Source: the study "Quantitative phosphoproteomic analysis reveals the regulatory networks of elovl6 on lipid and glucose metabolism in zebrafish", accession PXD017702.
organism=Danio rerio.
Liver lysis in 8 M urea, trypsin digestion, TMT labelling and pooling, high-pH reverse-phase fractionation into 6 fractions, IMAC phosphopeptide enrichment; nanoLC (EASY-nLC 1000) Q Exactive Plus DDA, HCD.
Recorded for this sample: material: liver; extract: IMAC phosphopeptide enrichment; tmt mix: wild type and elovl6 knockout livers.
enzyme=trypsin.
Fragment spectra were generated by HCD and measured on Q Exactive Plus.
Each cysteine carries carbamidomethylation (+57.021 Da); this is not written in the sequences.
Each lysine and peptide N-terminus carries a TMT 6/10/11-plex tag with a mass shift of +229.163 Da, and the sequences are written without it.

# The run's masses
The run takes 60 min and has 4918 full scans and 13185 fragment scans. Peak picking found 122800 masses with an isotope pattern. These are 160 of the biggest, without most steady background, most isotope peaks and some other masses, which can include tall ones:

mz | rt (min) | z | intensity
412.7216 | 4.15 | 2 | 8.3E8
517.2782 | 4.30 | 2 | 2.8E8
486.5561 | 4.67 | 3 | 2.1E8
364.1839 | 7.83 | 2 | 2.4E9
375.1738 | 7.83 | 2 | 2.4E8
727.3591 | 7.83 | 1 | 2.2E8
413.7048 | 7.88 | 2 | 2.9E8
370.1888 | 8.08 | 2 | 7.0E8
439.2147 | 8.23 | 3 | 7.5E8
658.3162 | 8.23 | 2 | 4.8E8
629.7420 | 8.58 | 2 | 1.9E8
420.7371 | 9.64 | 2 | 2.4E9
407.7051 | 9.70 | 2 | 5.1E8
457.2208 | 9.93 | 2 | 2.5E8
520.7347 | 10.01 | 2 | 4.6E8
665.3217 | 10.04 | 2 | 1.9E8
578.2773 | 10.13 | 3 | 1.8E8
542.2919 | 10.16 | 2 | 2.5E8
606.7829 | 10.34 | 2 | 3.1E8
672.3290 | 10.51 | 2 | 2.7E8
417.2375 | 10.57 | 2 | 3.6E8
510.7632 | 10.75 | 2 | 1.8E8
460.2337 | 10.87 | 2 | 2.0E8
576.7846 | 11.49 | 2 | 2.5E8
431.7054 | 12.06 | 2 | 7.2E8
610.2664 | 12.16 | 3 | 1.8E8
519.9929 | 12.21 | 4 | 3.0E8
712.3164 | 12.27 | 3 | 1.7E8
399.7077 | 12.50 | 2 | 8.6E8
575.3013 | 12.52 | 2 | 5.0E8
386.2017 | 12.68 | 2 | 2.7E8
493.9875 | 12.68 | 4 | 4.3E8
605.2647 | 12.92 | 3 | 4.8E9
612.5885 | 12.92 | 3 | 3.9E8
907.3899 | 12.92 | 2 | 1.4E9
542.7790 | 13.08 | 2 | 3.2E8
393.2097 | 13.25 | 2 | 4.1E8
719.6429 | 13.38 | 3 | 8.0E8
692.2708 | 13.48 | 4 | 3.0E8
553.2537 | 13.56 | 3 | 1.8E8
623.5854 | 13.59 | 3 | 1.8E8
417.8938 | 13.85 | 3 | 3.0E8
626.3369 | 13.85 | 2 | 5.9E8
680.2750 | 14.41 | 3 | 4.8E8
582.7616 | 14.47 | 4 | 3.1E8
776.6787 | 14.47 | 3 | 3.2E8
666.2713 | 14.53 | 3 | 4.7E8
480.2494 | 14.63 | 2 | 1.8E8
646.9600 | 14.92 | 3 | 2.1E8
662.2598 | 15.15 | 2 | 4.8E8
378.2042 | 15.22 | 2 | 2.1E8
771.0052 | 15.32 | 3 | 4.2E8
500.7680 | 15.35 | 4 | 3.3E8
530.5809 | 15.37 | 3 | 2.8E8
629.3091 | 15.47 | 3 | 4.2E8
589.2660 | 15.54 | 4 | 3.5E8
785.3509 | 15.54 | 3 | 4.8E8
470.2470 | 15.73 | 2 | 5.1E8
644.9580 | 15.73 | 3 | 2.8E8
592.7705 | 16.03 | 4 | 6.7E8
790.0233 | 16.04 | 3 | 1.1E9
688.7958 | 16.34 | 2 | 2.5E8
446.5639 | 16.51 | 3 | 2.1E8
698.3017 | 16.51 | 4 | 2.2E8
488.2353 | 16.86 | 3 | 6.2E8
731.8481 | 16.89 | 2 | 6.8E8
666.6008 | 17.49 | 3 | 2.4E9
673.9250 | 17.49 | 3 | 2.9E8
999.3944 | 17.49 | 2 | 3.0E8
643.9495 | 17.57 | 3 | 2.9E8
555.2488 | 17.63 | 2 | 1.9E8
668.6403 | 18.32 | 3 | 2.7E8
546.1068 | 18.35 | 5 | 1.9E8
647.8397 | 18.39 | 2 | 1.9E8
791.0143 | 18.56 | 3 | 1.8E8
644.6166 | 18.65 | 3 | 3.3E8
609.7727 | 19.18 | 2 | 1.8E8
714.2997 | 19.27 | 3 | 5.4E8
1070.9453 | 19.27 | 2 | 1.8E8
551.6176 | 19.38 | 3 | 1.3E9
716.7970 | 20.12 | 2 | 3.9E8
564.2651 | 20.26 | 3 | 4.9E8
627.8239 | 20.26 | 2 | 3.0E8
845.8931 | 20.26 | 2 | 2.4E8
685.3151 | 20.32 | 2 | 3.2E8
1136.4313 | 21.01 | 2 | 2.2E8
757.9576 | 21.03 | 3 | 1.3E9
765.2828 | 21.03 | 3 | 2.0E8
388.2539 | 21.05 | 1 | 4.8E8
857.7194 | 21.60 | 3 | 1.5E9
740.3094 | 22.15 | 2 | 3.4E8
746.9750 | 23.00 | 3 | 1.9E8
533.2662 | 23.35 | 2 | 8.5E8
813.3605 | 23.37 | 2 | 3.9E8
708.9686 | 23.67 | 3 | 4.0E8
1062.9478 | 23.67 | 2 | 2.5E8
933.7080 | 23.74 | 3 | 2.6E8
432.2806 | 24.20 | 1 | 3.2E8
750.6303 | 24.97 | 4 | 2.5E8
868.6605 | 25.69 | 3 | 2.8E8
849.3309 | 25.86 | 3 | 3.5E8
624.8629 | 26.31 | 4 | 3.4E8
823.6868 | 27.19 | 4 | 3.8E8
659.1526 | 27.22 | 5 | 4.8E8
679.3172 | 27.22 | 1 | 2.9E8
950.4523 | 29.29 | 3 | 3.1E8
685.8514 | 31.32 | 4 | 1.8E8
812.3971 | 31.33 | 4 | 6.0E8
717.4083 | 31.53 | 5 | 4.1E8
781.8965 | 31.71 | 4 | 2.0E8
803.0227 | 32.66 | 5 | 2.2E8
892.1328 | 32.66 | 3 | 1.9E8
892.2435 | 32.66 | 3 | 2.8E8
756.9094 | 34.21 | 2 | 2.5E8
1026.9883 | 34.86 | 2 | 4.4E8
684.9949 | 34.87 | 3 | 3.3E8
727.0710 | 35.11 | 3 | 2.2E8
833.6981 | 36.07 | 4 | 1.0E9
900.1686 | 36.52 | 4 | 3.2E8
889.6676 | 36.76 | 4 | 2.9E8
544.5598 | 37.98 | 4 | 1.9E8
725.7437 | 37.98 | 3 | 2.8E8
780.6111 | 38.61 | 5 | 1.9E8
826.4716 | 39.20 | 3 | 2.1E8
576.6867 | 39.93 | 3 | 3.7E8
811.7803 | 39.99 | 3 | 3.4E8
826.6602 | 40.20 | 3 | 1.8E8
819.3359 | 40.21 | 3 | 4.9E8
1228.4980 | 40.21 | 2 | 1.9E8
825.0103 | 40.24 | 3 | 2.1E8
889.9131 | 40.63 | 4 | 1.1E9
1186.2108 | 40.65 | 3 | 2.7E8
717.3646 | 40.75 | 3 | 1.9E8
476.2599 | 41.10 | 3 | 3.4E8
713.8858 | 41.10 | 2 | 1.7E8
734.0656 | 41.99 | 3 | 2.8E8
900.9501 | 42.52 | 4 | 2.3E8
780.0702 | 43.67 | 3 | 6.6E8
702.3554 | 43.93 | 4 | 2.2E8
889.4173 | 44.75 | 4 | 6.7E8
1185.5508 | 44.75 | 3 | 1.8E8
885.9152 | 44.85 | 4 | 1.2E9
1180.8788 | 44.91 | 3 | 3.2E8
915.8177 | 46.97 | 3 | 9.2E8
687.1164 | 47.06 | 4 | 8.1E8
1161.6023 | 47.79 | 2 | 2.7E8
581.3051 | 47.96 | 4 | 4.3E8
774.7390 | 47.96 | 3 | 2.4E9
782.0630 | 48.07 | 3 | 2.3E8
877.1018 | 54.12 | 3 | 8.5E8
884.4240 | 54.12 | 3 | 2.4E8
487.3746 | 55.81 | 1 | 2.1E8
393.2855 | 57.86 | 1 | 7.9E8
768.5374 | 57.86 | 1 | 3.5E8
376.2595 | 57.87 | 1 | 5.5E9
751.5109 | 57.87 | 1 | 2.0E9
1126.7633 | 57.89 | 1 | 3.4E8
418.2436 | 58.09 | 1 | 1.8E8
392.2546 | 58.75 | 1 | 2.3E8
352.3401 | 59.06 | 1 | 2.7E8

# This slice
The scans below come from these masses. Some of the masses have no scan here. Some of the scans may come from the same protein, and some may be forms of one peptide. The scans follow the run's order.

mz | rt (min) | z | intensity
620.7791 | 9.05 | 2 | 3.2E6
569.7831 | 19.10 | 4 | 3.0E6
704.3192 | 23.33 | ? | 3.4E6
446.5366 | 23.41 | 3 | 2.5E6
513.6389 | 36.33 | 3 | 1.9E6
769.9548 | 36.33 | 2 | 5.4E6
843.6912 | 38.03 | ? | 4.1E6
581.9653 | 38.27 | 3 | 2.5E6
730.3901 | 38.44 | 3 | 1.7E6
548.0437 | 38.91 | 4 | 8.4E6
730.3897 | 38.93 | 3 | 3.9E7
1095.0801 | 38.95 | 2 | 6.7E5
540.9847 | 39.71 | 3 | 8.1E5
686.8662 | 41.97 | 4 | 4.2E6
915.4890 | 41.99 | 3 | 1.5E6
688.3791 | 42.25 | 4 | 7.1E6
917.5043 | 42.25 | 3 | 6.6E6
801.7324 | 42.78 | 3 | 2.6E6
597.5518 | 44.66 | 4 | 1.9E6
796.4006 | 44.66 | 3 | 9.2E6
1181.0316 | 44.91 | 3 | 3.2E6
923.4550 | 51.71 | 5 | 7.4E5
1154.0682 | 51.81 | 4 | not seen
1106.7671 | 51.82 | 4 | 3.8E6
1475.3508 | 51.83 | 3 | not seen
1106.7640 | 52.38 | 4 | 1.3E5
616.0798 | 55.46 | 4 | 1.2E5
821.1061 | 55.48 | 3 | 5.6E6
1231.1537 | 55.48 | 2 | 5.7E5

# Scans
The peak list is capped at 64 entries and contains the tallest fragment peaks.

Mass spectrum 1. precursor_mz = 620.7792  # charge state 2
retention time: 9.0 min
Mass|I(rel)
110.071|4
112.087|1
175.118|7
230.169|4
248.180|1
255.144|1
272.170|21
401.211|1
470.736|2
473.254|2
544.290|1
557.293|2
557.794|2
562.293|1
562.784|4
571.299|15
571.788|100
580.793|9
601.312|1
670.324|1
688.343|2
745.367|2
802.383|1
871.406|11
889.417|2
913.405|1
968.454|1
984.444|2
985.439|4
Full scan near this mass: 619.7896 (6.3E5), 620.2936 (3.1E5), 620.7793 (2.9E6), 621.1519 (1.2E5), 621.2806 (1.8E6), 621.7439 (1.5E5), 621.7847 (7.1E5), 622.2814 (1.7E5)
Matched peaks:
m/z 112.087: R-NH3 immonium
m/z 175.118: y1
m/z 230.169: tag ion
m/z 255.144: y2-NH3
m/z 272.170: y2
m/z 473.254: b3
m/z 544.290: b4
m/z 571.788: prec-H3PO4++
m/z 601.312: b5
m/z 688.343: b6
m/z 745.367: b7
m/z 802.383: b8
m/z 871.406: b9-H3PO4
m/z 968.454: b10-H3PO4
Match: GGEAGSGGS[Phospho]PR
Assignment confidence: 0.99
Runners-up: nothing close
Protein: Ubiquitin carboxyl-terminal hydrolase 24 (usp24, F1Q6K1)

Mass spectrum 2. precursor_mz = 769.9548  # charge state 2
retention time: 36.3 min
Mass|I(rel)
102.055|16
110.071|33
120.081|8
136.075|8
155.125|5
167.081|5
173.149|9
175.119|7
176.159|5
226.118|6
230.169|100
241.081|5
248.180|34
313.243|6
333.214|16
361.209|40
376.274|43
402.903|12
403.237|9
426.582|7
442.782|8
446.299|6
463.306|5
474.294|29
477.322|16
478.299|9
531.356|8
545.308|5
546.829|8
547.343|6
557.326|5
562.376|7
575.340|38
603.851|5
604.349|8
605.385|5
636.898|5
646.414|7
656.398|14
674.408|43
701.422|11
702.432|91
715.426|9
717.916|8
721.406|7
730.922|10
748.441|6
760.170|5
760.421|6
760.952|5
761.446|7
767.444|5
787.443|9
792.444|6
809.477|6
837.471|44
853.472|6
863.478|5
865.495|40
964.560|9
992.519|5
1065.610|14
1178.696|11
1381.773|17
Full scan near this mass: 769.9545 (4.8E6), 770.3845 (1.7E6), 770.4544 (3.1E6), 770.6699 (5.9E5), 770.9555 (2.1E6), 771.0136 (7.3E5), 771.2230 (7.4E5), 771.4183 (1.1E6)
Matched peaks:
m/z 136.075: Y immonium
m/z 226.118: int. PQ
m/z 230.169: tag ion
m/z 333.214: a1
m/z 361.209: b1
m/z 376.274: y1
m/z 446.299: a2
m/z 474.294: b2
m/z 477.322: y2
m/z 547.343: a3
m/z 557.326: b3-H2O
m/z 575.340: b3
m/z 605.385: y3
m/z 646.414: a4
m/z 656.398: b4-H2O
m/z 674.408: b4
m/z 702.432: y4
m/z 760.952: prec-H2O++
m/z 761.446: prec-NH3++
m/z 809.477: a5
m/z 837.471: b5
m/z 865.495: y5
m/z 964.560: y6
m/z 1065.610: y7
m/z 1178.696: y8
Match: MLTVYPQTK
Assignment confidence: 0.99
Runners-up: nothing close
Protein: Hemoglobin subunit alpha (hbaa1, Q90487) (or a close relative)

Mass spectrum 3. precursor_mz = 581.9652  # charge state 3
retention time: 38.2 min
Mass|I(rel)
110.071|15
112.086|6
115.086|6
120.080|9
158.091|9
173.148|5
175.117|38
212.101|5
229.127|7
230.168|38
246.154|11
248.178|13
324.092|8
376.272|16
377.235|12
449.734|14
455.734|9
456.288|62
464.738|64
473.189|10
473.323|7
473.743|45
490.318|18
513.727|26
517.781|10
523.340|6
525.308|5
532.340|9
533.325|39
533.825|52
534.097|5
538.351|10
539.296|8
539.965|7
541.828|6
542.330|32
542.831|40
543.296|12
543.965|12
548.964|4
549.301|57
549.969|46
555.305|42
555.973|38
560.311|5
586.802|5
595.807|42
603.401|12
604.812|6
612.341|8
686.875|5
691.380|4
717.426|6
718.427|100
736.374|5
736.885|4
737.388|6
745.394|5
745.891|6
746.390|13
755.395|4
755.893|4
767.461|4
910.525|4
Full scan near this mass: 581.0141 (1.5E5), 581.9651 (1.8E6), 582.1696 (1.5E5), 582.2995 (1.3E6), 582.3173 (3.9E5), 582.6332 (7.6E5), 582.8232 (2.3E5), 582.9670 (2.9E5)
Matched peaks:
m/z 112.086: R-NH3 immonium
m/z 120.080: F immonium
m/z 158.091: y1-NH3
m/z 175.117: y1
m/z 229.127: y2-NH3
m/z 230.168: tag ion
m/z 246.154: y2
m/z 377.235: b1
m/z 456.288: y4
m/z 464.738: y8-H3PO4++
m/z 490.318: b2
m/z 513.727: y8++
m/z 517.781: b6++
m/z 525.308: y5-H3PO4
m/z 549.301: prec-H3PO4+++
m/z 595.807: b8-H3PO4++
m/z 603.401: b3
m/z 612.341: y6-H3PO4
m/z 718.427: b4
Match: FLLDCRSS[Phospho]PLAR
Assignment confidence: 0.95
Runners-up: nothing close
Protein: Eukaryotic translation initiation factor 4E-binding protein 1 (eif4ebp1, Q6PFS8)

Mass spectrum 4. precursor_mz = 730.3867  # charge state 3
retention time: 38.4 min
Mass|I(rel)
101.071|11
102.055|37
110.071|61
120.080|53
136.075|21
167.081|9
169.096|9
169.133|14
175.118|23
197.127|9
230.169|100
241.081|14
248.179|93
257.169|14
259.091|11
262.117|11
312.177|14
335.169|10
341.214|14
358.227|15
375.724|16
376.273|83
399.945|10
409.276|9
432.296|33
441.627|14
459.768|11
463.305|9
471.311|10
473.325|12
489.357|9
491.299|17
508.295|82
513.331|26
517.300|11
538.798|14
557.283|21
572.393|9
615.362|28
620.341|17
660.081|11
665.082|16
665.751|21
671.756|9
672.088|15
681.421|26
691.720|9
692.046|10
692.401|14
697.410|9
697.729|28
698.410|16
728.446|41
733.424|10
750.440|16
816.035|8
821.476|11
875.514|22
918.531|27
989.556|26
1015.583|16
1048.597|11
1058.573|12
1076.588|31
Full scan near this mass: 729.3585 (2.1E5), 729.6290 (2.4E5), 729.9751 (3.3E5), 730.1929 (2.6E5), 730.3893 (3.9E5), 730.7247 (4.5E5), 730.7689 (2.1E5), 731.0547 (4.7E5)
Matched peaks:
m/z 101.071: Q immonium
m/z 110.071: H immonium
m/z 120.080: F immonium
m/z 169.096: int. PA
m/z 230.169: tag ion
m/z 257.169: y2++
m/z 262.117: int. FN
m/z 341.214: y4++
m/z 358.227: b1
m/z 375.724: y5-H3PO4++
m/z 376.273: y1
m/z 459.768: y7-H3PO4++
m/z 471.311: b2
m/z 508.295: y8-H3PO4++
m/z 513.331: y2
m/z 557.283: y8++
m/z 615.362: b4
m/z 681.421: y4
m/z 697.729: prec-H3PO4+++
m/z 728.446: b5
m/z 750.440: y5-H3PO4
m/z 821.476: y6-H3PO4
m/z 875.514: b6
m/z 918.531: y7-H3PO4
m/z 989.556: b7
m/z 1015.583: y8-H3PO4
m/z 1048.597: a8
m/z 1058.573: b8-H2O
m/z 1076.588: b8
Match: QLGSIFNSPPAS[Phospho]PAHK
Assignment confidence: 0.99
Runners-up: nothing close
Protein: Acetylserotonin O-methyltransferase-like (asmtl, Q7SXW8)

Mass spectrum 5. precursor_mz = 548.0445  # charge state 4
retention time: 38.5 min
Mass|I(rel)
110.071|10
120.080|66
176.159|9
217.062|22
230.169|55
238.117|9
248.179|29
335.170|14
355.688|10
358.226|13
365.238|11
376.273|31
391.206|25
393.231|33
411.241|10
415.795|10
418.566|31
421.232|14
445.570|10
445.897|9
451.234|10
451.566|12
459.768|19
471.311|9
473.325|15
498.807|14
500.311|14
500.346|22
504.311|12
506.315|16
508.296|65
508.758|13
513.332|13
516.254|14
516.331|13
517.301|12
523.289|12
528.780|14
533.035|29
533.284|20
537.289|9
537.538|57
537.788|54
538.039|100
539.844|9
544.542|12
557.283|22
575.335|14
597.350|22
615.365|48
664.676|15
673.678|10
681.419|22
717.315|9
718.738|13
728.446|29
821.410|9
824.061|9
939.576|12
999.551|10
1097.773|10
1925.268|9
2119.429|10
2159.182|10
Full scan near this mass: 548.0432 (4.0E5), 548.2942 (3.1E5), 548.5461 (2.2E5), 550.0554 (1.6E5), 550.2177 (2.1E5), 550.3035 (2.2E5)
Same neutral mass as scan 4, in a different charge state and at about the same time. The peaks in common include scan 4's b1, b2, b4, b5, y1, y2, y4 and y8++.
Matched peaks:
m/z 110.071: H immonium
m/z 120.080: F immonium
m/z 230.169: tag ion
m/z 358.226: b1
m/z 376.273: y1
m/z 411.241: y6-H3PO4++
m/z 459.768: y7-H3PO4++
m/z 471.311: b2
m/z 508.296: y8-H3PO4++
m/z 508.758: y7++
m/z 513.332: y2
m/z 557.283: y8++
m/z 597.350: b4-H2O
m/z 615.365: b4
m/z 681.419: y4
m/z 728.446: b5
Match: QLGSIFNSPPAS[Phospho]PAHK
Assignment confidence: 0.99
Runners-up: nothing close
Protein: Acetylserotonin O-methyltransferase-like (asmtl, Q7SXW8)

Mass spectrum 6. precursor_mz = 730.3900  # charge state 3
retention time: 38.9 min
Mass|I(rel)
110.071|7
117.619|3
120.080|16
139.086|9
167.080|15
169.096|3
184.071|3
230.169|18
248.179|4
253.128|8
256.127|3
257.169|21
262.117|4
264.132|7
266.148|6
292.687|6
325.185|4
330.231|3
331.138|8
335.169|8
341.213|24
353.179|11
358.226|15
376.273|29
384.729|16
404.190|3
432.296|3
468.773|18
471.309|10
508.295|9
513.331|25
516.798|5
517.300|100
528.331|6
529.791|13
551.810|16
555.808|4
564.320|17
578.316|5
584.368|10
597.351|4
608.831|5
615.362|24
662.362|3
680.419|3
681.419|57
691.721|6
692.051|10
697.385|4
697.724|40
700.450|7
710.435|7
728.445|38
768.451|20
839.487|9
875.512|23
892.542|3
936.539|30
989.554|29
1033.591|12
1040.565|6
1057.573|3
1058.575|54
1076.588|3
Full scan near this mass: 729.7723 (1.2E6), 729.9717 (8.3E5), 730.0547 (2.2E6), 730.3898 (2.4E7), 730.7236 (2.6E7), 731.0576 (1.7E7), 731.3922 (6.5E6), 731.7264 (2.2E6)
Same neutral mass as scan 5, in a different charge state and at about the same time. A modification may sit on another residue here, which would move the fragments between the two sites. Shared peaks include that scan's b1, b2, b4, b5, y1, y2 and y4.
Matched peaks:
m/z 110.071: H immonium
m/z 120.080: F immonium
m/z 169.096: int. PA
m/z 230.169: tag ion
m/z 256.127: int. PAS
m/z 257.169: y2++
m/z 262.117: int. FN
m/z 266.148: int. PPA
m/z 292.687: y3++
m/z 330.231: a1
m/z 341.213: y4++
m/z 353.179: int. PPAS
m/z 358.226: b1
m/z 376.273: y1
m/z 384.729: y5++
m/z 468.773: y7++
m/z 471.309: b2
m/z 508.295: y8-H2O++
m/z 513.331: y2
m/z 517.300: y8++
m/z 528.331: b3
m/z 551.810: y9-H3PO4++
m/z 584.368: y3
m/z 597.351: b4-H2O
m/z 608.831: y10-H3PO4++
m/z 615.362: b4
m/z 681.419: y4
m/z 697.724: prec-H3PO4+++
m/z 700.450: a5
m/z 710.435: b5-H2O
m/z 728.445: b5
m/z 768.451: y5
m/z 839.487: y6
m/z 875.512: b6
m/z 936.539: y7
m/z 989.554: b7
m/z 1033.591: y8
m/z 1058.575: b8-H3PO4
Match: QLGSIFNS[Phospho]PPASPAHK
Assignment confidence: 0.99
Runners-up: nothing close
Protein: Acetylserotonin O-methyltransferase-like (asmtl, Q7SXW8)

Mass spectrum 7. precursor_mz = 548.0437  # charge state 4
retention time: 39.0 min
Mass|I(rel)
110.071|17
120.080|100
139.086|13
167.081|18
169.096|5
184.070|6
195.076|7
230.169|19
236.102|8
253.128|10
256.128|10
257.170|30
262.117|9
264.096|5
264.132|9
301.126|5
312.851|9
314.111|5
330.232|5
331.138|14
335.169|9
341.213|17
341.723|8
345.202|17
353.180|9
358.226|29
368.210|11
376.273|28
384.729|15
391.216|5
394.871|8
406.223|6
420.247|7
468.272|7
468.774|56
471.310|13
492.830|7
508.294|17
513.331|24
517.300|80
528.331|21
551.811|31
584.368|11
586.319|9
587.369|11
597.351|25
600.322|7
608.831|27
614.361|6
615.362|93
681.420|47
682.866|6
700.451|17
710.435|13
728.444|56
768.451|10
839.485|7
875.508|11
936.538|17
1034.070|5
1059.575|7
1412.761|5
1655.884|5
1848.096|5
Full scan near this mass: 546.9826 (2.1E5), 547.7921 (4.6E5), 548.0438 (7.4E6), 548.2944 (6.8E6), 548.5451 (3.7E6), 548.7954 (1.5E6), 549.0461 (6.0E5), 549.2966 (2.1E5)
The same neutral mass as scan 6, in a different charge state and at about the same time. Shared peaks include scan 6's y4, y4++, y5, y5++, y6, y7, y7++ and y8++.
Matched peaks:
m/z 110.071: H immonium
m/z 120.080: F immonium
m/z 169.096: int. PA
m/z 230.169: tag ion
m/z 256.128: int. PAS
m/z 257.170: y2++
m/z 262.117: int. FN
m/z 312.851: y7+++
m/z 330.232: a1
m/z 341.213: y4++
m/z 345.202: y8+++
m/z 353.180: int. PPAS
m/z 358.226: b1
m/z 376.273: y1
m/z 384.729: y5++
m/z 420.247: y6++
m/z 468.774: y7++
m/z 471.310: b2
m/z 508.294: y8-H2O++
m/z 513.331: y2
m/z 517.300: y8++
m/z 528.331: b3
m/z 551.811: y9-H3PO4++
m/z 584.368: y3
m/z 587.369: a4
m/z 597.351: b4-H2O
m/z 608.831: y10-H3PO4++
m/z 615.362: b4
m/z 681.420: y4
m/z 700.451: a5
m/z 710.435: b5-H2O
m/z 728.444: b5
m/z 768.451: y5
m/z 839.485: y6
m/z 875.508: b6
m/z 936.538: y7
Match: QLGSIFNS[Phospho]PPASPAHK
Assignment confidence: 0.99
Runners-up: nothing close
Protein: Acetylserotonin O-methyltransferase-like (asmtl, Q7SXW8)

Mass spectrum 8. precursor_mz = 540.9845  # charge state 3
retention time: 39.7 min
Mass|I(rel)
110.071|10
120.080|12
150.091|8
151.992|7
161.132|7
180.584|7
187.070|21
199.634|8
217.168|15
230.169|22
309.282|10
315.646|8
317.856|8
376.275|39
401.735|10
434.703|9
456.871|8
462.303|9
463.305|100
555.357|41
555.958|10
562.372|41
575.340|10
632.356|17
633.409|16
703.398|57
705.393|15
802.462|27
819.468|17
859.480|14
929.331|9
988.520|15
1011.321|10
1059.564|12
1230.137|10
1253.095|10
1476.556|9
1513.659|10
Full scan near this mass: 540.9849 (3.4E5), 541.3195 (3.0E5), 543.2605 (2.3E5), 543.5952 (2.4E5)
Matched peaks:
m/z 187.070: int. GE
m/z 230.169: tag ion
m/z 376.275: y1
m/z 401.735: y6-NH3++
m/z 463.305: y2
m/z 562.372: y3
m/z 575.340: b3
m/z 632.356: b4
m/z 633.409: y4
m/z 703.398: b5
m/z 802.462: b6
m/z 819.468: y6
m/z 859.480: b7
m/z 988.520: b8
m/z 1059.564: b9
Match: TIMGAVGEAVSK
Assignment confidence: 0.99
Runners-up: nothing close
Protein: a variant or close relative of Hemoglobin subunit alpha (hbaa1, Q90487)

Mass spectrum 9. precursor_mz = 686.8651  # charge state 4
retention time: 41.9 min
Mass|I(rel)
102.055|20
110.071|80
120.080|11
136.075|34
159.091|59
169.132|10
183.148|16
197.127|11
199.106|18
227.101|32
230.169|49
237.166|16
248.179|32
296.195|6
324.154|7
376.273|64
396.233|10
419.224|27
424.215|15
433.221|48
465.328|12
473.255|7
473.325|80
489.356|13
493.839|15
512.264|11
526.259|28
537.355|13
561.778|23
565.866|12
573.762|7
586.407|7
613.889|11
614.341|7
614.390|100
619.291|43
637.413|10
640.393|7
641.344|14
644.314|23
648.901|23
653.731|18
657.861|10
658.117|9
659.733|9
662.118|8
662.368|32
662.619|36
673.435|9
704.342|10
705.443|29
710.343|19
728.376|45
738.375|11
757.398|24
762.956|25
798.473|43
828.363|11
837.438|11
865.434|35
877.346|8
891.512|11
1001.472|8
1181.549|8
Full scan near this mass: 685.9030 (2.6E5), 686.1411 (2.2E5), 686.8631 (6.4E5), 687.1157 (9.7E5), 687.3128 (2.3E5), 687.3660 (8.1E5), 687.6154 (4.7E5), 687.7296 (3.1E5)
Matched peaks:
m/z 110.071: H immonium
m/z 120.080: F immonium
m/z 136.075: Y immonium
m/z 159.091: W immonium
m/z 169.132: int. PV-CO
m/z 197.127: int. PV
m/z 230.169: tag ion
m/z 376.273: y1
m/z 424.215: b5-H2O++
m/z 433.221: b5++
m/z 465.328: y4++
m/z 493.839: y5++
m/z 526.259: b6++
m/z 537.355: y6++
m/z 561.778: b7++
m/z 565.866: y7++
m/z 614.390: y8++
m/z 619.291: b8++
m/z 641.344: b3
m/z 648.901: y9-H3PO4++
m/z 662.368: prec-H3PO4++++
m/z 662.619: prec-H3PO4++++ isotope
m/z 705.443: y10-H3PO4++
m/z 710.343: b10-H3PO4++
m/z 728.376: b4
m/z 762.956: y11-H3PO4++
m/z 798.473: y12-H3PO4++
m/z 837.438: a5
m/z 865.434: b5
m/z 891.512: y13-H3PO4++
Match: TYFSHWADLS[Phospho]PGSGPVKK
Assignment confidence: 0.99
Runners-up: nothing close
Protein: Hemoglobin subunit alpha (hbaa1, Q90487) (or a close relative)

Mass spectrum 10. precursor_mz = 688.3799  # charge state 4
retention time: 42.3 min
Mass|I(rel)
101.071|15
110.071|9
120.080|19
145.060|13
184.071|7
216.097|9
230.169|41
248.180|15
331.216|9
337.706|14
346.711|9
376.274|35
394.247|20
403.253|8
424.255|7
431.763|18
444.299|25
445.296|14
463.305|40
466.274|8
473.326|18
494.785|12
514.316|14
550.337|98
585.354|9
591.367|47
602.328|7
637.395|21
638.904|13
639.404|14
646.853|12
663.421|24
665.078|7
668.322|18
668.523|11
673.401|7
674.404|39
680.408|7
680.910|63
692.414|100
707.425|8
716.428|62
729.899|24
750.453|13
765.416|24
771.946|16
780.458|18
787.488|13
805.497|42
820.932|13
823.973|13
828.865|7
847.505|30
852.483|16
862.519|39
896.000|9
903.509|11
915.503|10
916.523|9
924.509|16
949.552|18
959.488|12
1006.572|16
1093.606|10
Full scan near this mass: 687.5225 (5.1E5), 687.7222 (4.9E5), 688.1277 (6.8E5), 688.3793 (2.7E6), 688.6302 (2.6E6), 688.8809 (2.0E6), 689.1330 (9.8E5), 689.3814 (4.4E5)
Matched peaks:
m/z 101.071: Q immonium
m/z 120.080: F immonium
m/z 145.060: int. GS
m/z 216.097: int. SQ
m/z 230.169: tag ion
m/z 331.216: b1
m/z 376.274: y1
m/z 424.255: y6++
m/z 444.299: b2
m/z 445.296: y2-H2O
m/z 463.305: y2
m/z 550.337: y3
m/z 591.367: b3
m/z 637.395: y8-H3PO4++
m/z 663.421: y4
m/z 674.404: b4-H2O
m/z 680.910: y9-H3PO4++
m/z 692.414: b4
m/z 716.428: y10-H3PO4++
m/z 729.899: y9++
m/z 750.453: y5
m/z 765.416: y10++
m/z 780.458: y11-H3PO4++
m/z 787.488: b5-H2O
m/z 805.497: b5
m/z 820.932: y11-NH3++
m/z 823.973: y12-H3PO4++
m/z 847.505: y6
m/z 852.483: y13-H3PO4++
m/z 862.519: b6
m/z 896.000: y14-H3PO4++
m/z 903.509: b14-H3PO4++
m/z 916.523: y7-H3PO4
m/z 924.509: y15-H3PO4++
m/z 949.552: b7
m/z 1006.572: b8
m/z 1093.606: b9
Match: TLFTLGSGSQASKS[Phospho]PSLSSK
Assignment confidence: 0.99
Runners-up: nothing close
Protein: Ubiquitin carboxyl-terminal hydrolase 24 (usp24, F1Q6K1)

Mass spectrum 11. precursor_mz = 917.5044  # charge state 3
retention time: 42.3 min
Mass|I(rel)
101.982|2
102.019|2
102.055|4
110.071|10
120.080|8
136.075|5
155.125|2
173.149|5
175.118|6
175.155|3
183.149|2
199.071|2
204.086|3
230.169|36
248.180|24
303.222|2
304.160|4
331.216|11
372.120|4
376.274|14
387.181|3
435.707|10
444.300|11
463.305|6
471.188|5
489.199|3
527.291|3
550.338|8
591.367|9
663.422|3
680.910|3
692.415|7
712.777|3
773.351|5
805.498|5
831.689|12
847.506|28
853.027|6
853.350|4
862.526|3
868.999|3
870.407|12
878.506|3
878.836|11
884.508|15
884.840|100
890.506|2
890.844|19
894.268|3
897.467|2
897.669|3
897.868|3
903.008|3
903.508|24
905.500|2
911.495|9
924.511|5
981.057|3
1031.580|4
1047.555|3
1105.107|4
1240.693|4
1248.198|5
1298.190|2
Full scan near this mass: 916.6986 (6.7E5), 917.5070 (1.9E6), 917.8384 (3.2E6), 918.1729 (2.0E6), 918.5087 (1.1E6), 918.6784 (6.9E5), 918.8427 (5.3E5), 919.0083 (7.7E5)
The same neutral mass as scan 10, at another charge and at about the same time. Recurring here: that scan's b4, b5, b6, y1, y2, y3, y4 and y6.
Matched peaks:
m/z 120.080: F immonium
m/z 230.169: tag ion
m/z 303.222: a1
m/z 331.216: b1
m/z 376.274: y1
m/z 444.300: b2
m/z 463.305: y2
m/z 550.338: y3
m/z 591.367: b3
m/z 663.422: y4
m/z 680.910: y9-H3PO4++
m/z 692.415: b4
m/z 805.498: b5
m/z 847.506: y6
m/z 862.526: b6
m/z 868.999: b13++
m/z 884.840: prec-H3PO4+++
m/z 903.508: b14-H3PO4++
m/z 911.495: prec-H2O+++
m/z 924.511: y15-H3PO4++
m/z 981.057: y16-H3PO4++
m/z 1031.580: y17-H3PO4++
m/z 1105.107: y18-H3PO4++
Match: TLFTLGSGSQASKS[Phospho]PSLSSK
Assignment confidence: 0.95
Runners-up: nothing close
Protein: Ubiquitin carboxyl-terminal hydrolase 24 (usp24, F1Q6K1)

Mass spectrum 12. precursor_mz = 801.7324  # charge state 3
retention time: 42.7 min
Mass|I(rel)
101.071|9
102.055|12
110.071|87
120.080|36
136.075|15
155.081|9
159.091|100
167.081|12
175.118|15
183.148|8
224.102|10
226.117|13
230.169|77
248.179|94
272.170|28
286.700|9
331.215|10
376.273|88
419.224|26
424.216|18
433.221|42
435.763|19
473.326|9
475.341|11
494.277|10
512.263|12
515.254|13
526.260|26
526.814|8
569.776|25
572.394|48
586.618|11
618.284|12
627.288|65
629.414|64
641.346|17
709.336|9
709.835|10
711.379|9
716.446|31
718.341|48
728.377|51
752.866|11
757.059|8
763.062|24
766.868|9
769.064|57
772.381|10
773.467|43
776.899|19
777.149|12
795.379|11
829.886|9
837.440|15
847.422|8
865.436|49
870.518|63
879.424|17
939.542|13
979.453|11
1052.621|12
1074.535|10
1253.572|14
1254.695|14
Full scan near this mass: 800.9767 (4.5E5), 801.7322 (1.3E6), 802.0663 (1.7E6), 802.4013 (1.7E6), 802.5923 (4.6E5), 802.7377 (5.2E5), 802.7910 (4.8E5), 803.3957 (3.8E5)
Matched peaks:
m/z 110.071: H immonium
m/z 120.080: F immonium
m/z 136.075: Y immonium
m/z 155.081: int. PG
m/z 159.091: W immonium
m/z 230.169: tag ion
m/z 286.700: y3++
m/z 331.215: b1
m/z 376.273: y1
m/z 424.216: b5-H2O++
m/z 433.221: b5++
m/z 435.763: y7++
m/z 475.341: y2
m/z 494.277: b2
m/z 526.260: b6++
m/z 526.814: y9-H3PO4++
m/z 569.776: b7++
m/z 572.394: y3
m/z 618.284: b8-H2O++
m/z 627.288: b8++
m/z 629.414: y4
m/z 641.346: b3
m/z 716.446: y5
m/z 718.341: b10-H3PO4++
m/z 728.377: b4
m/z 766.868: b11-H3PO4++
m/z 769.064: prec-H3PO4+++
m/z 773.467: y6
m/z 795.379: b12-H3PO4++
m/z 829.886: y13-NH3++
m/z 837.440: a5
m/z 847.422: b5-H2O
m/z 865.436: b5
m/z 870.518: y7
m/z 939.542: y8-H3PO4
m/z 1052.621: y9-H3PO4
m/z 1253.572: b8
Match: TYFSHWSDLS[Phospho]PGSGPVK
Assignment confidence: 0.99
Runners-up: nothing close
Protein: a variant or close relative of Hemoglobin subunit alpha (hbaa1, Q90487)

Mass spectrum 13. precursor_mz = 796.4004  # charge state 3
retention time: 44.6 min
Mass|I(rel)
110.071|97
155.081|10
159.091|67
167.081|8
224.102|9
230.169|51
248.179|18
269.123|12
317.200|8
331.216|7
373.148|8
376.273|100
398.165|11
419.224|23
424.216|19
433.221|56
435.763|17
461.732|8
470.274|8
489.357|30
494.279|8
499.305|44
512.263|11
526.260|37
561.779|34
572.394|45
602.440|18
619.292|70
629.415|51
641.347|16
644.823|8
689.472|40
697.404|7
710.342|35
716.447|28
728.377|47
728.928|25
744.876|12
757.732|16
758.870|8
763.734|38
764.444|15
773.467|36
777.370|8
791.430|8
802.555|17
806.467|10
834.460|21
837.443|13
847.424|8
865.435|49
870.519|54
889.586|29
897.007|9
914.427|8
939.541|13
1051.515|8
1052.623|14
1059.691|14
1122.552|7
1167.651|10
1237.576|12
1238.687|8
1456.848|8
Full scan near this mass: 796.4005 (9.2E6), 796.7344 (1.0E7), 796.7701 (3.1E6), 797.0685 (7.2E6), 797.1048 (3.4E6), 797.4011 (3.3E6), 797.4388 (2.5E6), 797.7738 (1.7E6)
Compared with scan 9, this peptide measures about 357.25 Da lighter. Shared peaks include that scan's b3, b4, b5, b5++, b6++, b7++, b8++ and y1. Shifted by that mass, divided by the ion's charge: that scan's y8++ to 435.763 (y7++ here).
Matched peaks:
m/z 110.071: H immonium
m/z 155.081: int. PG
m/z 159.091: W immonium
m/z 230.169: tag ion
m/z 331.216: b1
m/z 373.148: int. WAD
m/z 376.273: y1
m/z 424.216: b5-H2O++
m/z 433.221: b5++
m/z 435.763: y7++
m/z 470.274: y8-H3PO4++
m/z 494.279: b2
m/z 526.260: b6++
m/z 561.779: b7++
m/z 572.394: y3
m/z 619.292: b8++
m/z 629.415: y4
m/z 641.347: b3
m/z 710.342: b10-H3PO4++
m/z 716.447: y5
m/z 728.377: b4
m/z 758.870: b11-H3PO4++
m/z 763.734: prec-H3PO4+++
m/z 773.467: y6
m/z 837.443: a5
m/z 847.424: b5-H2O
m/z 865.435: b5
m/z 870.519: y7
m/z 939.541: y8-H3PO4
m/z 1051.515: b6
m/z 1052.623: y9-H3PO4
m/z 1122.552: b7
m/z 1167.651: y10-H3PO4
m/z 1237.576: b8
m/z 1238.687: y11-H3PO4
Match: TYFSHWADLS[Phospho]PGSGPVK
Assignment confidence: 0.99
Runners-up: nothing close
Protein: Hemoglobin subunit alpha (hbaa1, Q90487) (or a close relative)

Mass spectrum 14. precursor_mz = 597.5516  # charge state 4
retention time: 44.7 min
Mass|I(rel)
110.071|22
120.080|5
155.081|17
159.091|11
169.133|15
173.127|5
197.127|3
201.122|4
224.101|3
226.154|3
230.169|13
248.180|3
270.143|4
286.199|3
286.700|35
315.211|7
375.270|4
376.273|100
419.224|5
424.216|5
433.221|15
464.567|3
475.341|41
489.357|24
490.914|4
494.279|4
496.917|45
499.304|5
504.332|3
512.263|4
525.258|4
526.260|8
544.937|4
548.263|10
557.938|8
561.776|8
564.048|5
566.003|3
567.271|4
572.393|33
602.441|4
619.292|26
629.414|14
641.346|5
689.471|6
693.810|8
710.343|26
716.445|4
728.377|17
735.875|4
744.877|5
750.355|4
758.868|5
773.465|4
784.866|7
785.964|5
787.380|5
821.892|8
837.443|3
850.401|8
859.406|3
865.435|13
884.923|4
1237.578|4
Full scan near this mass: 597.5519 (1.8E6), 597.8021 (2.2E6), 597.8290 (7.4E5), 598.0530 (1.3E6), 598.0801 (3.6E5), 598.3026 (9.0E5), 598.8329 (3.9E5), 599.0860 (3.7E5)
The same neutral mass as scan 13, at another charge and at about the same time. Recurring here: that scan's b7++, b8, b8++, y1, y3, y4, y5 and y6.
Matched peaks:
m/z 110.071: H immonium
m/z 120.080: F immonium
m/z 155.081: int. PG
m/z 159.091: W immonium
m/z 169.133: int. PV-CO
m/z 197.127: int. PV
m/z 230.169: tag ion
m/z 286.700: y3++
m/z 315.211: y4++
m/z 376.273: y1
m/z 424.216: b5-H2O++
m/z 433.221: b5++
m/z 475.341: y2
m/z 494.279: b2
m/z 526.260: b6++
m/z 561.776: b7++
m/z 572.393: y3
m/z 619.292: b8++
m/z 629.414: y4
m/z 641.346: b3
m/z 710.343: b10-H3PO4++
m/z 716.445: y5
m/z 728.377: b4
m/z 758.868: b11-H3PO4++
m/z 773.465: y6
m/z 787.380: b12-H3PO4++
m/z 821.892: y13-NH3++
m/z 837.443: a5
m/z 859.406: b14-H3PO4++
m/z 865.435: b5
m/z 1237.578: b8
Match: TYFSHWADLS[Phospho]PGSGPVK
Assignment confidence: 0.99
Runners-up: nothing close
Protein: Hemoglobin subunit alpha (hbaa1, Q90487) (or a close relative)

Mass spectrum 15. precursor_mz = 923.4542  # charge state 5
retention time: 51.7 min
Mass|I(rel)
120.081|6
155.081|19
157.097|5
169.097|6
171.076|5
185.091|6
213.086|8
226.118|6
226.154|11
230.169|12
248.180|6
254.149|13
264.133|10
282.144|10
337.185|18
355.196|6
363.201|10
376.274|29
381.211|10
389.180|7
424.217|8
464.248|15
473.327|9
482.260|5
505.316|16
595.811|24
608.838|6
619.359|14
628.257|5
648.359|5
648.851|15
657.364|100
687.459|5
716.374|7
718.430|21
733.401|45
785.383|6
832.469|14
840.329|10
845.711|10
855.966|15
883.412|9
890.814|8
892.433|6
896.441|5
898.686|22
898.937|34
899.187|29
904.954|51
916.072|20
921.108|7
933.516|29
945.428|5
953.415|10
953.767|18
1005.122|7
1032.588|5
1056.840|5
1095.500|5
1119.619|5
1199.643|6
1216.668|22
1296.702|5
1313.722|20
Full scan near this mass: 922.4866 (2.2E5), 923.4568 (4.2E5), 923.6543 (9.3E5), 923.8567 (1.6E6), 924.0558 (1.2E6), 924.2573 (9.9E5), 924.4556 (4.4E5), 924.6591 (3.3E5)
Matched peaks:
m/z 120.081: F immonium
m/z 155.081: int. PG
m/z 157.097: int. GV
m/z 185.091: int. SP
m/z 213.086: int. PD
m/z 230.169: tag ion
m/z 254.149: int. PGV
m/z 264.133: int. SPP-H2O
m/z 282.144: int. SPP
m/z 355.196: int. PGVT
m/z 376.274: y1
m/z 381.211: int. PPSV
m/z 482.260: int. PPSVT
m/z 505.316: y2
m/z 595.811: b8-H3PO4++
m/z 608.838: y9++
m/z 619.359: y3
m/z 628.257: int. PPCCL
m/z 648.359: y10-H2O++
m/z 648.851: y10-NH3++
m/z 657.364: y10++
m/z 716.374: y4-NH3
m/z 718.430: b4
m/z 733.401: y4
m/z 785.383: b11++
m/z 832.469: y5
m/z 904.954: b13-H3PO4++
m/z 916.072: b20+++
m/z 933.516: y6
m/z 945.428: b13-NH3++
m/z 953.767: b21+++
m/z 1005.122: b23+++
m/z 1032.588: y7
m/z 1119.619: y8
m/z 1199.643: y9-NH3
m/z 1216.668: y9
m/z 1296.702: y10-NH3
m/z 1313.722: y10
Match: FLLDCRSS[Phospho]PLART[Phospho]PPCCLPDIPGVTSPPSVTVNNEK
Assignment confidence: 0.70
Runners-up: FLLDCRS[Phospho]SPLART[Phospho]PPCCLPDIPGVTSPPSVTVNNEK (0.10); FLLDCRSS[Phospho]PLARTPPCCLPDIPGVTS[Phospho]PPSVTVNNEK (0.05); anything else (0.15)
Too few site-determining ions to place the modification firmly.
Protein: Eukaryotic translation initiation factor 4E-binding protein 1 (eif4ebp1, Q6PFS8)

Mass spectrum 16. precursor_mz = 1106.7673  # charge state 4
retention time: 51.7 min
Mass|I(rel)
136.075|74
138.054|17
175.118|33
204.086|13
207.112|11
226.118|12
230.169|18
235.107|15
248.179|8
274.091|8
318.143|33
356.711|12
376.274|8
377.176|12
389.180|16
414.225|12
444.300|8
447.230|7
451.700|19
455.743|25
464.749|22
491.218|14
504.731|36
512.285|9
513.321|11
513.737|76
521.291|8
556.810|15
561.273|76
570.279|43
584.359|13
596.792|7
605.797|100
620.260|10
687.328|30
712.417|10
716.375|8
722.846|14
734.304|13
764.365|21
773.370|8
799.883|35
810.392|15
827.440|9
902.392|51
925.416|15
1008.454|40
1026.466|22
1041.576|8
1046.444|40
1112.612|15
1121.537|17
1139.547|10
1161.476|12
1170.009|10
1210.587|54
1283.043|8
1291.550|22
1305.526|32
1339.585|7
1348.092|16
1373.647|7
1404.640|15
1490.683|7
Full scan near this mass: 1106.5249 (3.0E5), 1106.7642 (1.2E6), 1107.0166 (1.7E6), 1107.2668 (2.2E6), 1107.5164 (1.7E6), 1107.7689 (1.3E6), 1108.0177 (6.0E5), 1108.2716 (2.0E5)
Matched peaks:
m/z 136.075: Y immonium
m/z 175.118: y1
m/z 207.112: int. AY-CO
m/z 230.169: tag ion
m/z 235.107: int. AY
m/z 377.176: y3
m/z 444.300: b2
m/z 451.700: y8++
m/z 491.218: y4
m/z 513.321: b3-H3PO4
m/z 584.359: b4-H3PO4
m/z 620.260: y5
m/z 712.417: b5-H3PO4
m/z 716.375: int. NEKD
m/z 734.304: y6
m/z 810.392: b5
m/z 827.440: b6-H3PO4
m/z 902.392: y8
m/z 925.416: b6
m/z 1008.454: b7-H2O
m/z 1026.466: b7
m/z 1041.576: b8-H3PO4
m/z 1046.444: y10
m/z 1112.612: b9-H3PO4
m/z 1121.537: b8-H2O
m/z 1139.547: b8
m/z 1161.476: y11
m/z 1170.009: y21++
m/z 1210.587: b9
m/z 1283.043: y23-NH3++
m/z 1291.550: y23++
m/z 1305.526: y13
m/z 1339.585: y24-NH3++
m/z 1348.092: y24++
m/z 1373.647: b10
m/z 1404.640: y25++
m/z 1490.683: y27++
Match: TIS[Phospho]AQDTLAYATALLNEKDQSGSSN[Deamidated]GSDGSPANENSDR
Assignment confidence: 0.80
Runners-up: TIS[Phospho]AQDTLAYATALLN[Deamidated]EKDQSGSSNGSDGSPANENSDR (0.05); anything else (0.15)
Protein: Ubiquitin carboxyl-terminal hydrolase 24 (usp24, F1Q6K1)

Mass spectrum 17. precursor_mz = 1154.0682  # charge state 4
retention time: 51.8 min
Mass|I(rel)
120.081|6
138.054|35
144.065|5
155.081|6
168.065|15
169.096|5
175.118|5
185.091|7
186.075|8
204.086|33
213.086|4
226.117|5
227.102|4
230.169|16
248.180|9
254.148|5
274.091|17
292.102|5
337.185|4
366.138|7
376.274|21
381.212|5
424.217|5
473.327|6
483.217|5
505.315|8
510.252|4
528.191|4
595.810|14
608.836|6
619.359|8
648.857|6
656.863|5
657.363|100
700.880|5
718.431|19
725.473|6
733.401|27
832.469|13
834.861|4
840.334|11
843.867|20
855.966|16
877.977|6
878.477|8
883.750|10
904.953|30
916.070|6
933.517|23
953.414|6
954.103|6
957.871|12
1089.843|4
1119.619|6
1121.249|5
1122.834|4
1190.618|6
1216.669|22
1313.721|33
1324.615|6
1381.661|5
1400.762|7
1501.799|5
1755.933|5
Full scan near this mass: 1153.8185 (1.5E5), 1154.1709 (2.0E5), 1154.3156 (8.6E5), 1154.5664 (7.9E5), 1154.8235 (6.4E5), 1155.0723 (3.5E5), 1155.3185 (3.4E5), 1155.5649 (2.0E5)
Matched peaks:
m/z 120.081: F immonium
m/z 155.081: int. PG
m/z 185.091: int. SP
m/z 213.086: int. PD
m/z 230.169: tag ion
m/z 254.148: int. PGV
m/z 376.274: y1
m/z 381.212: int. PPSV
m/z 505.315: y2
m/z 595.810: b8-H3PO4++
m/z 608.836: y9++
m/z 619.359: y3
m/z 648.857: y10-NH3++
m/z 657.363: y10++
m/z 700.880: y11++
m/z 718.431: b4
m/z 733.401: y4
m/z 832.469: y5
m/z 877.977: y15++
m/z 878.477: y15++ isotope
m/z 904.953: b13-H3PO4++
m/z 916.070: b20+++
m/z 933.517: y6
m/z 1119.619: y8
m/z 1190.618: b8-H3PO4
m/z 1216.669: y9
m/z 1313.721: y10
m/z 1324.615: b20-H3PO4++
m/z 1400.762: y11
m/z 1501.799: y12
Match: FLLDCRSS[Phospho]PLART[Phospho]PPCCLPDIPGVTSPPSVTVNNEK
Assignment confidence: 0.80
Runners-up: FLLDCRS[Phospho]SPLART[Phospho]PPCCLPDIPGVTSPPSVTVNNEK (0.10)
Too few site-determining ions to place the modification firmly.
Protein: Eukaryotic translation initiation factor 4E-binding protein 1 (eif4ebp1, Q6PFS8)

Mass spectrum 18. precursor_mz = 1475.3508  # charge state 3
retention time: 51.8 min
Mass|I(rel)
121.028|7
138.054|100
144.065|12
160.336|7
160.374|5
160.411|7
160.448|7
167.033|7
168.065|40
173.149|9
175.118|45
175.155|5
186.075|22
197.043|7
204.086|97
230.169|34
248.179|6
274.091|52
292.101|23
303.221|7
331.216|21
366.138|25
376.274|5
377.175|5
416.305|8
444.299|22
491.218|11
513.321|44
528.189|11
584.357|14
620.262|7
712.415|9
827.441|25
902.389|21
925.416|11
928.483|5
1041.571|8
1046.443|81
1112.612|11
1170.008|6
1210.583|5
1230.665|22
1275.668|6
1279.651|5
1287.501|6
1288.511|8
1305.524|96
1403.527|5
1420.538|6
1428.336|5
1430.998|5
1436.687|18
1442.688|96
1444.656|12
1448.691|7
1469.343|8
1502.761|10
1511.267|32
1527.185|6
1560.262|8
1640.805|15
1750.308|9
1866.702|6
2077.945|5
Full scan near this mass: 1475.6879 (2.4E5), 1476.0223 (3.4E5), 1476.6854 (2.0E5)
Matched peaks:
m/z 175.118: y1
m/z 230.169: tag ion
m/z 303.221: a1
m/z 331.216: b1
m/z 377.175: y3
m/z 416.305: a2
m/z 444.299: b2
m/z 491.218: y4
m/z 513.321: b3-H3PO4
m/z 584.357: b4-H3PO4
m/z 620.262: y5
m/z 712.415: b5-H3PO4
m/z 827.441: b6-H3PO4
m/z 902.389: y8
m/z 925.416: b6
m/z 928.483: b7-H3PO4
m/z 1041.571: b8-H3PO4
m/z 1046.443: y10
m/z 1112.612: b9-H3PO4
m/z 1170.008: y21++
m/z 1210.583: b9
m/z 1230.665: b19-H3PO4++
m/z 1275.668: b10-H3PO4
m/z 1279.651: b19++
m/z 1287.501: y13-H2O
m/z 1288.511: y13-H2O isotope
m/z 1305.524: y13
m/z 1403.527: y14-NH3
m/z 1420.538: y14
m/z 1442.688: prec-H3PO4+++
m/z 1469.343: prec-H2O+++
m/z 1511.267: b25-H3PO4++
m/z 1560.262: b25++
m/z 1640.805: b28-H3PO4++
m/z 1750.308: y32++
Match: TIS[Phospho]AQDTLAYATALLNEKDQSGSSN[Deamidated]GSDGSPANENSDR
Assignment confidence: 0.90
Runners-up: nothing close
Protein: Ubiquitin carboxyl-terminal hydrolase 24 (usp24, F1Q6K1)

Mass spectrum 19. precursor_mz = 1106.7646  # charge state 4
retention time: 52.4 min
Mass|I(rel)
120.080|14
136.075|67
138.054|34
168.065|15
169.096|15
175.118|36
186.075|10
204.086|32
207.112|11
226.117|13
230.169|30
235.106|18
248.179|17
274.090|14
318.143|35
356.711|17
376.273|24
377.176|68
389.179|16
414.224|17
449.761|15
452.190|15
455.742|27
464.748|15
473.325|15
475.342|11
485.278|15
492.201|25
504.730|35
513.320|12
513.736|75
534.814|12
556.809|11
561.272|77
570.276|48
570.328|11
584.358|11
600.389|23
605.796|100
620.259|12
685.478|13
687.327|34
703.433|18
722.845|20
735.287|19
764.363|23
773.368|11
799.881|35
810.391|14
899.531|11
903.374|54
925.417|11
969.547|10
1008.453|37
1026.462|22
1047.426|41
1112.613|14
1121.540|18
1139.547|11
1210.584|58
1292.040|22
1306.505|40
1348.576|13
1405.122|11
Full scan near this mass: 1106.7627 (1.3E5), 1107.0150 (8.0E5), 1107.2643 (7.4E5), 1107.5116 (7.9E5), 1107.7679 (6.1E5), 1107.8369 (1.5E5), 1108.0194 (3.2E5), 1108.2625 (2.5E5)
The same neutral mass as scan 18, at another charge. A modification may sit on another residue here, which would move the fragments between the two sites. Recurring here: that scan's b6, b9, y1 and y3.
Matched peaks:
m/z 136.075: Y immonium
m/z 175.118: y1
m/z 230.169: tag ion
m/z 377.176: y3
m/z 452.190: y8++
m/z 492.201: y4
m/z 513.320: b3-H3PO4
m/z 584.358: b4-H3PO4
m/z 735.287: y6
m/z 810.391: b5
m/z 903.374: y8
m/z 925.417: b6
m/z 1008.453: b7-H2O
m/z 1026.462: b7
m/z 1047.426: y10
m/z 1112.613: b9-H3PO4
m/z 1121.540: b8-H2O
m/z 1139.547: b8
m/z 1210.584: b9
m/z 1306.505: y13
Match: TIS[Phospho]AQDTLAYATALLNEKDQSGSSNGSDGSPANEN[Deamidated]SDR
Assignment confidence: 0.80
Runners-up: TIS[Phospho]AQDTLAYATALLNEKDQSGSSNGSDGSPAN[Deamidated]ENSDR (0.10)
Protein: Ubiquitin carboxyl-terminal hydrolase 24 (usp24, F1Q6K1)

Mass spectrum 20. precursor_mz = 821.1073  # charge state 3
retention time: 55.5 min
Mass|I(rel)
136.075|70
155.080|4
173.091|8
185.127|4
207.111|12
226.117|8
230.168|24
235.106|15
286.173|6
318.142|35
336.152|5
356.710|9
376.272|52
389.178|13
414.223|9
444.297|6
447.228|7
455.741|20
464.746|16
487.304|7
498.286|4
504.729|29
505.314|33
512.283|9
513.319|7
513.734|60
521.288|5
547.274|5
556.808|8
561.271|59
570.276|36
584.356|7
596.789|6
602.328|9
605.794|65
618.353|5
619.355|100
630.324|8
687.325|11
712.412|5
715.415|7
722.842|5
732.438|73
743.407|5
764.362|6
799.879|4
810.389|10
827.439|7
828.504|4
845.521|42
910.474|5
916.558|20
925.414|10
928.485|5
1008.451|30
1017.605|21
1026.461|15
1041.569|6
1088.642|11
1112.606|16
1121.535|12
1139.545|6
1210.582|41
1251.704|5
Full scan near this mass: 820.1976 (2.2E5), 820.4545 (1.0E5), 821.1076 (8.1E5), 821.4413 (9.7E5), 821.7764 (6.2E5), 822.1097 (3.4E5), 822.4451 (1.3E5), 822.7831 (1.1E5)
Against scan 18, the neutral mass is about 1962.73 Da lighter. Recurring here: scan 18's b2, b6 and b9.
Matched peaks:
m/z 136.075: Y immonium
m/z 155.080: int. AT-H2O
m/z 173.091: int. AT
m/z 185.127: int. LA
m/z 207.111: int. AY-CO
m/z 230.168: tag ion
m/z 235.106: int. AY
m/z 286.173: int. TLA
m/z 318.142: int. YAT-H2O
m/z 336.152: int. YAT
m/z 376.272: y1
m/z 444.297: b2
m/z 487.304: y2-H2O
m/z 505.314: y2
m/z 513.319: b3-H3PO4
m/z 584.356: b4-H3PO4
m/z 602.328: y3-NH3
m/z 619.355: y3
m/z 712.412: b5-H3PO4
m/z 715.415: y4-NH3
m/z 732.438: y4
m/z 810.389: b5
m/z 827.439: b6-H3PO4
m/z 845.521: y5
m/z 916.558: y6
m/z 925.414: b6
m/z 928.485: b7-H3PO4
m/z 1008.451: b7-H2O
m/z 1017.605: y7
m/z 1026.461: b7
m/z 1041.569: b8-H3PO4
m/z 1088.642: y8
m/z 1112.606: b9-H3PO4
m/z 1121.535: b8-H2O
m/z 1139.545: b8
m/z 1210.582: b9
m/z 1251.704: y9
Match: TIS[Phospho]AQDTLAYATALLNEK
Assignment confidence: 0.95
Runners-up: T[Phospho]ISAQDTLAYATALLNEK (0.05)
Too few site-determining ions to place the modification firmly.
Protein: Ubiquitin carboxyl-terminal hydrolase 24 (usp24, F1Q6K1)

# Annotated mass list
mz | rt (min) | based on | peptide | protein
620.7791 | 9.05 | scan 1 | GGEAGSGGS[Phospho]PR | usp24
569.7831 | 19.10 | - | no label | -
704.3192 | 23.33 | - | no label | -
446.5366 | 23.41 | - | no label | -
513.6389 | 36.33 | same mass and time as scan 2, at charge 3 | MLTVYPQTK | hbaa1 (or a close relative)
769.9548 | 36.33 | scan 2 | MLTVYPQTK | hbaa1 (or a close relative)
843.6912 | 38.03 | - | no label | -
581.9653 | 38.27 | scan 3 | FLLDCRSS[Phospho]PLAR | eif4ebp1
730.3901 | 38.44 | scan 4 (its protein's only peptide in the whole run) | QLGSIFNSPPAS[Phospho]PAHK | asmtl (rests on one peptide)
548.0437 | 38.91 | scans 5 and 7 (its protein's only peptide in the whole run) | QLGSIFNS[Phospho]PPASPAHK | asmtl (rests on one peptide)
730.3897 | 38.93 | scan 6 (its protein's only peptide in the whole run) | QLGSIFNS[Phospho]PPASPAHK | asmtl (rests on one peptide)
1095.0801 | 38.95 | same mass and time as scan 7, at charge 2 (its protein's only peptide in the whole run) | QLGSIFNS[Phospho]PPASPAHK | asmtl (rests on one peptide)
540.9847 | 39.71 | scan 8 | TIMGAVGEAVSK | a variant or close relative of hbaa1
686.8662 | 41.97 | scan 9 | TYFSHWADLS[Phospho]PGSGPVKK | hbaa1 (or a close relative)
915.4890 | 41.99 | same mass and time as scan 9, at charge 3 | TYFSHWADLS[Phospho]PGSGPVKK | hbaa1 (or a close relative)
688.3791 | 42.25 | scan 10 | TLFTLGSGSQASKS[Phospho]PSLSSK | usp24
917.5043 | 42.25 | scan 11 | TLFTLGSGSQASKS[Phospho]PSLSSK | usp24
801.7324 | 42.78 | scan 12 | TYFSHWSDLS[Phospho]PGSGPVK | a variant or close relative of hbaa1
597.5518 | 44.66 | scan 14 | TYFSHWADLS[Phospho]PGSGPVK | hbaa1 (or a close relative)
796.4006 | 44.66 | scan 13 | TYFSHWADLS[Phospho]PGSGPVK | hbaa1 (or a close relative)
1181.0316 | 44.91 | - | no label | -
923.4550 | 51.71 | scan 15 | FLLDCRSS[Phospho]PLART[Phospho]PPCCLPDIPGVTSPPSVTVNNEK (site uncertain) | eif4ebp1
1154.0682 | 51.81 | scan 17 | FLLDCRSS[Phospho]PLART[Phospho]PPCCLPDIPGVTSPPSVTVNNEK (site uncertain) | eif4ebp1
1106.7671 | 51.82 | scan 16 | TIS[Phospho]AQDTLAYATALLNEKDQSGSSN[Deamidated]GSDGSPANENSDR (uncertain) | usp24
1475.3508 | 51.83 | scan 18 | TIS[Phospho]AQDTLAYATALLNEKDQSGSSN[Deamidated]GSDGSPANENSDR | usp24
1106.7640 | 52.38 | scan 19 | TIS[Phospho]AQDTLAYATALLNEKDQSGSSNGSDGSPANEN[Deamidated]SDR (uncertain) | usp24
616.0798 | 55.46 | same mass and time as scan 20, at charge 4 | TIS[Phospho]AQDTLAYATALLNEK (site uncertain) | usp24
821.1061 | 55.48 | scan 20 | TIS[Phospho]AQDTLAYATALLNEK (site uncertain) | usp24
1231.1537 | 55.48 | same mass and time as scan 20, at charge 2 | TIS[Phospho]AQDTLAYATALLNEK (site uncertain) | usp24

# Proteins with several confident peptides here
- Scans 1, 10, 11, 16, 18, 19 and 20: 4 peptides of Ubiquitin carboxyl-terminal hydrolase 24 (usp24, F1Q6K1). These scans cover residues 1134-1153, 1939-1949 and 2560-2597 of its 2621 residues.
- Scans 2, 8, 9, 12, 13 and 14: 5 peptides of Hemoglobin subunit alpha (hbaa1, Q90487) or of its close relatives.
- Scans 3, 15 and 17: 2 peptides of Eukaryotic translation initiation factor 4E-binding protein 1 (eif4ebp1, Q6PFS8). These scans cover residues 55-90 of its 120 residues.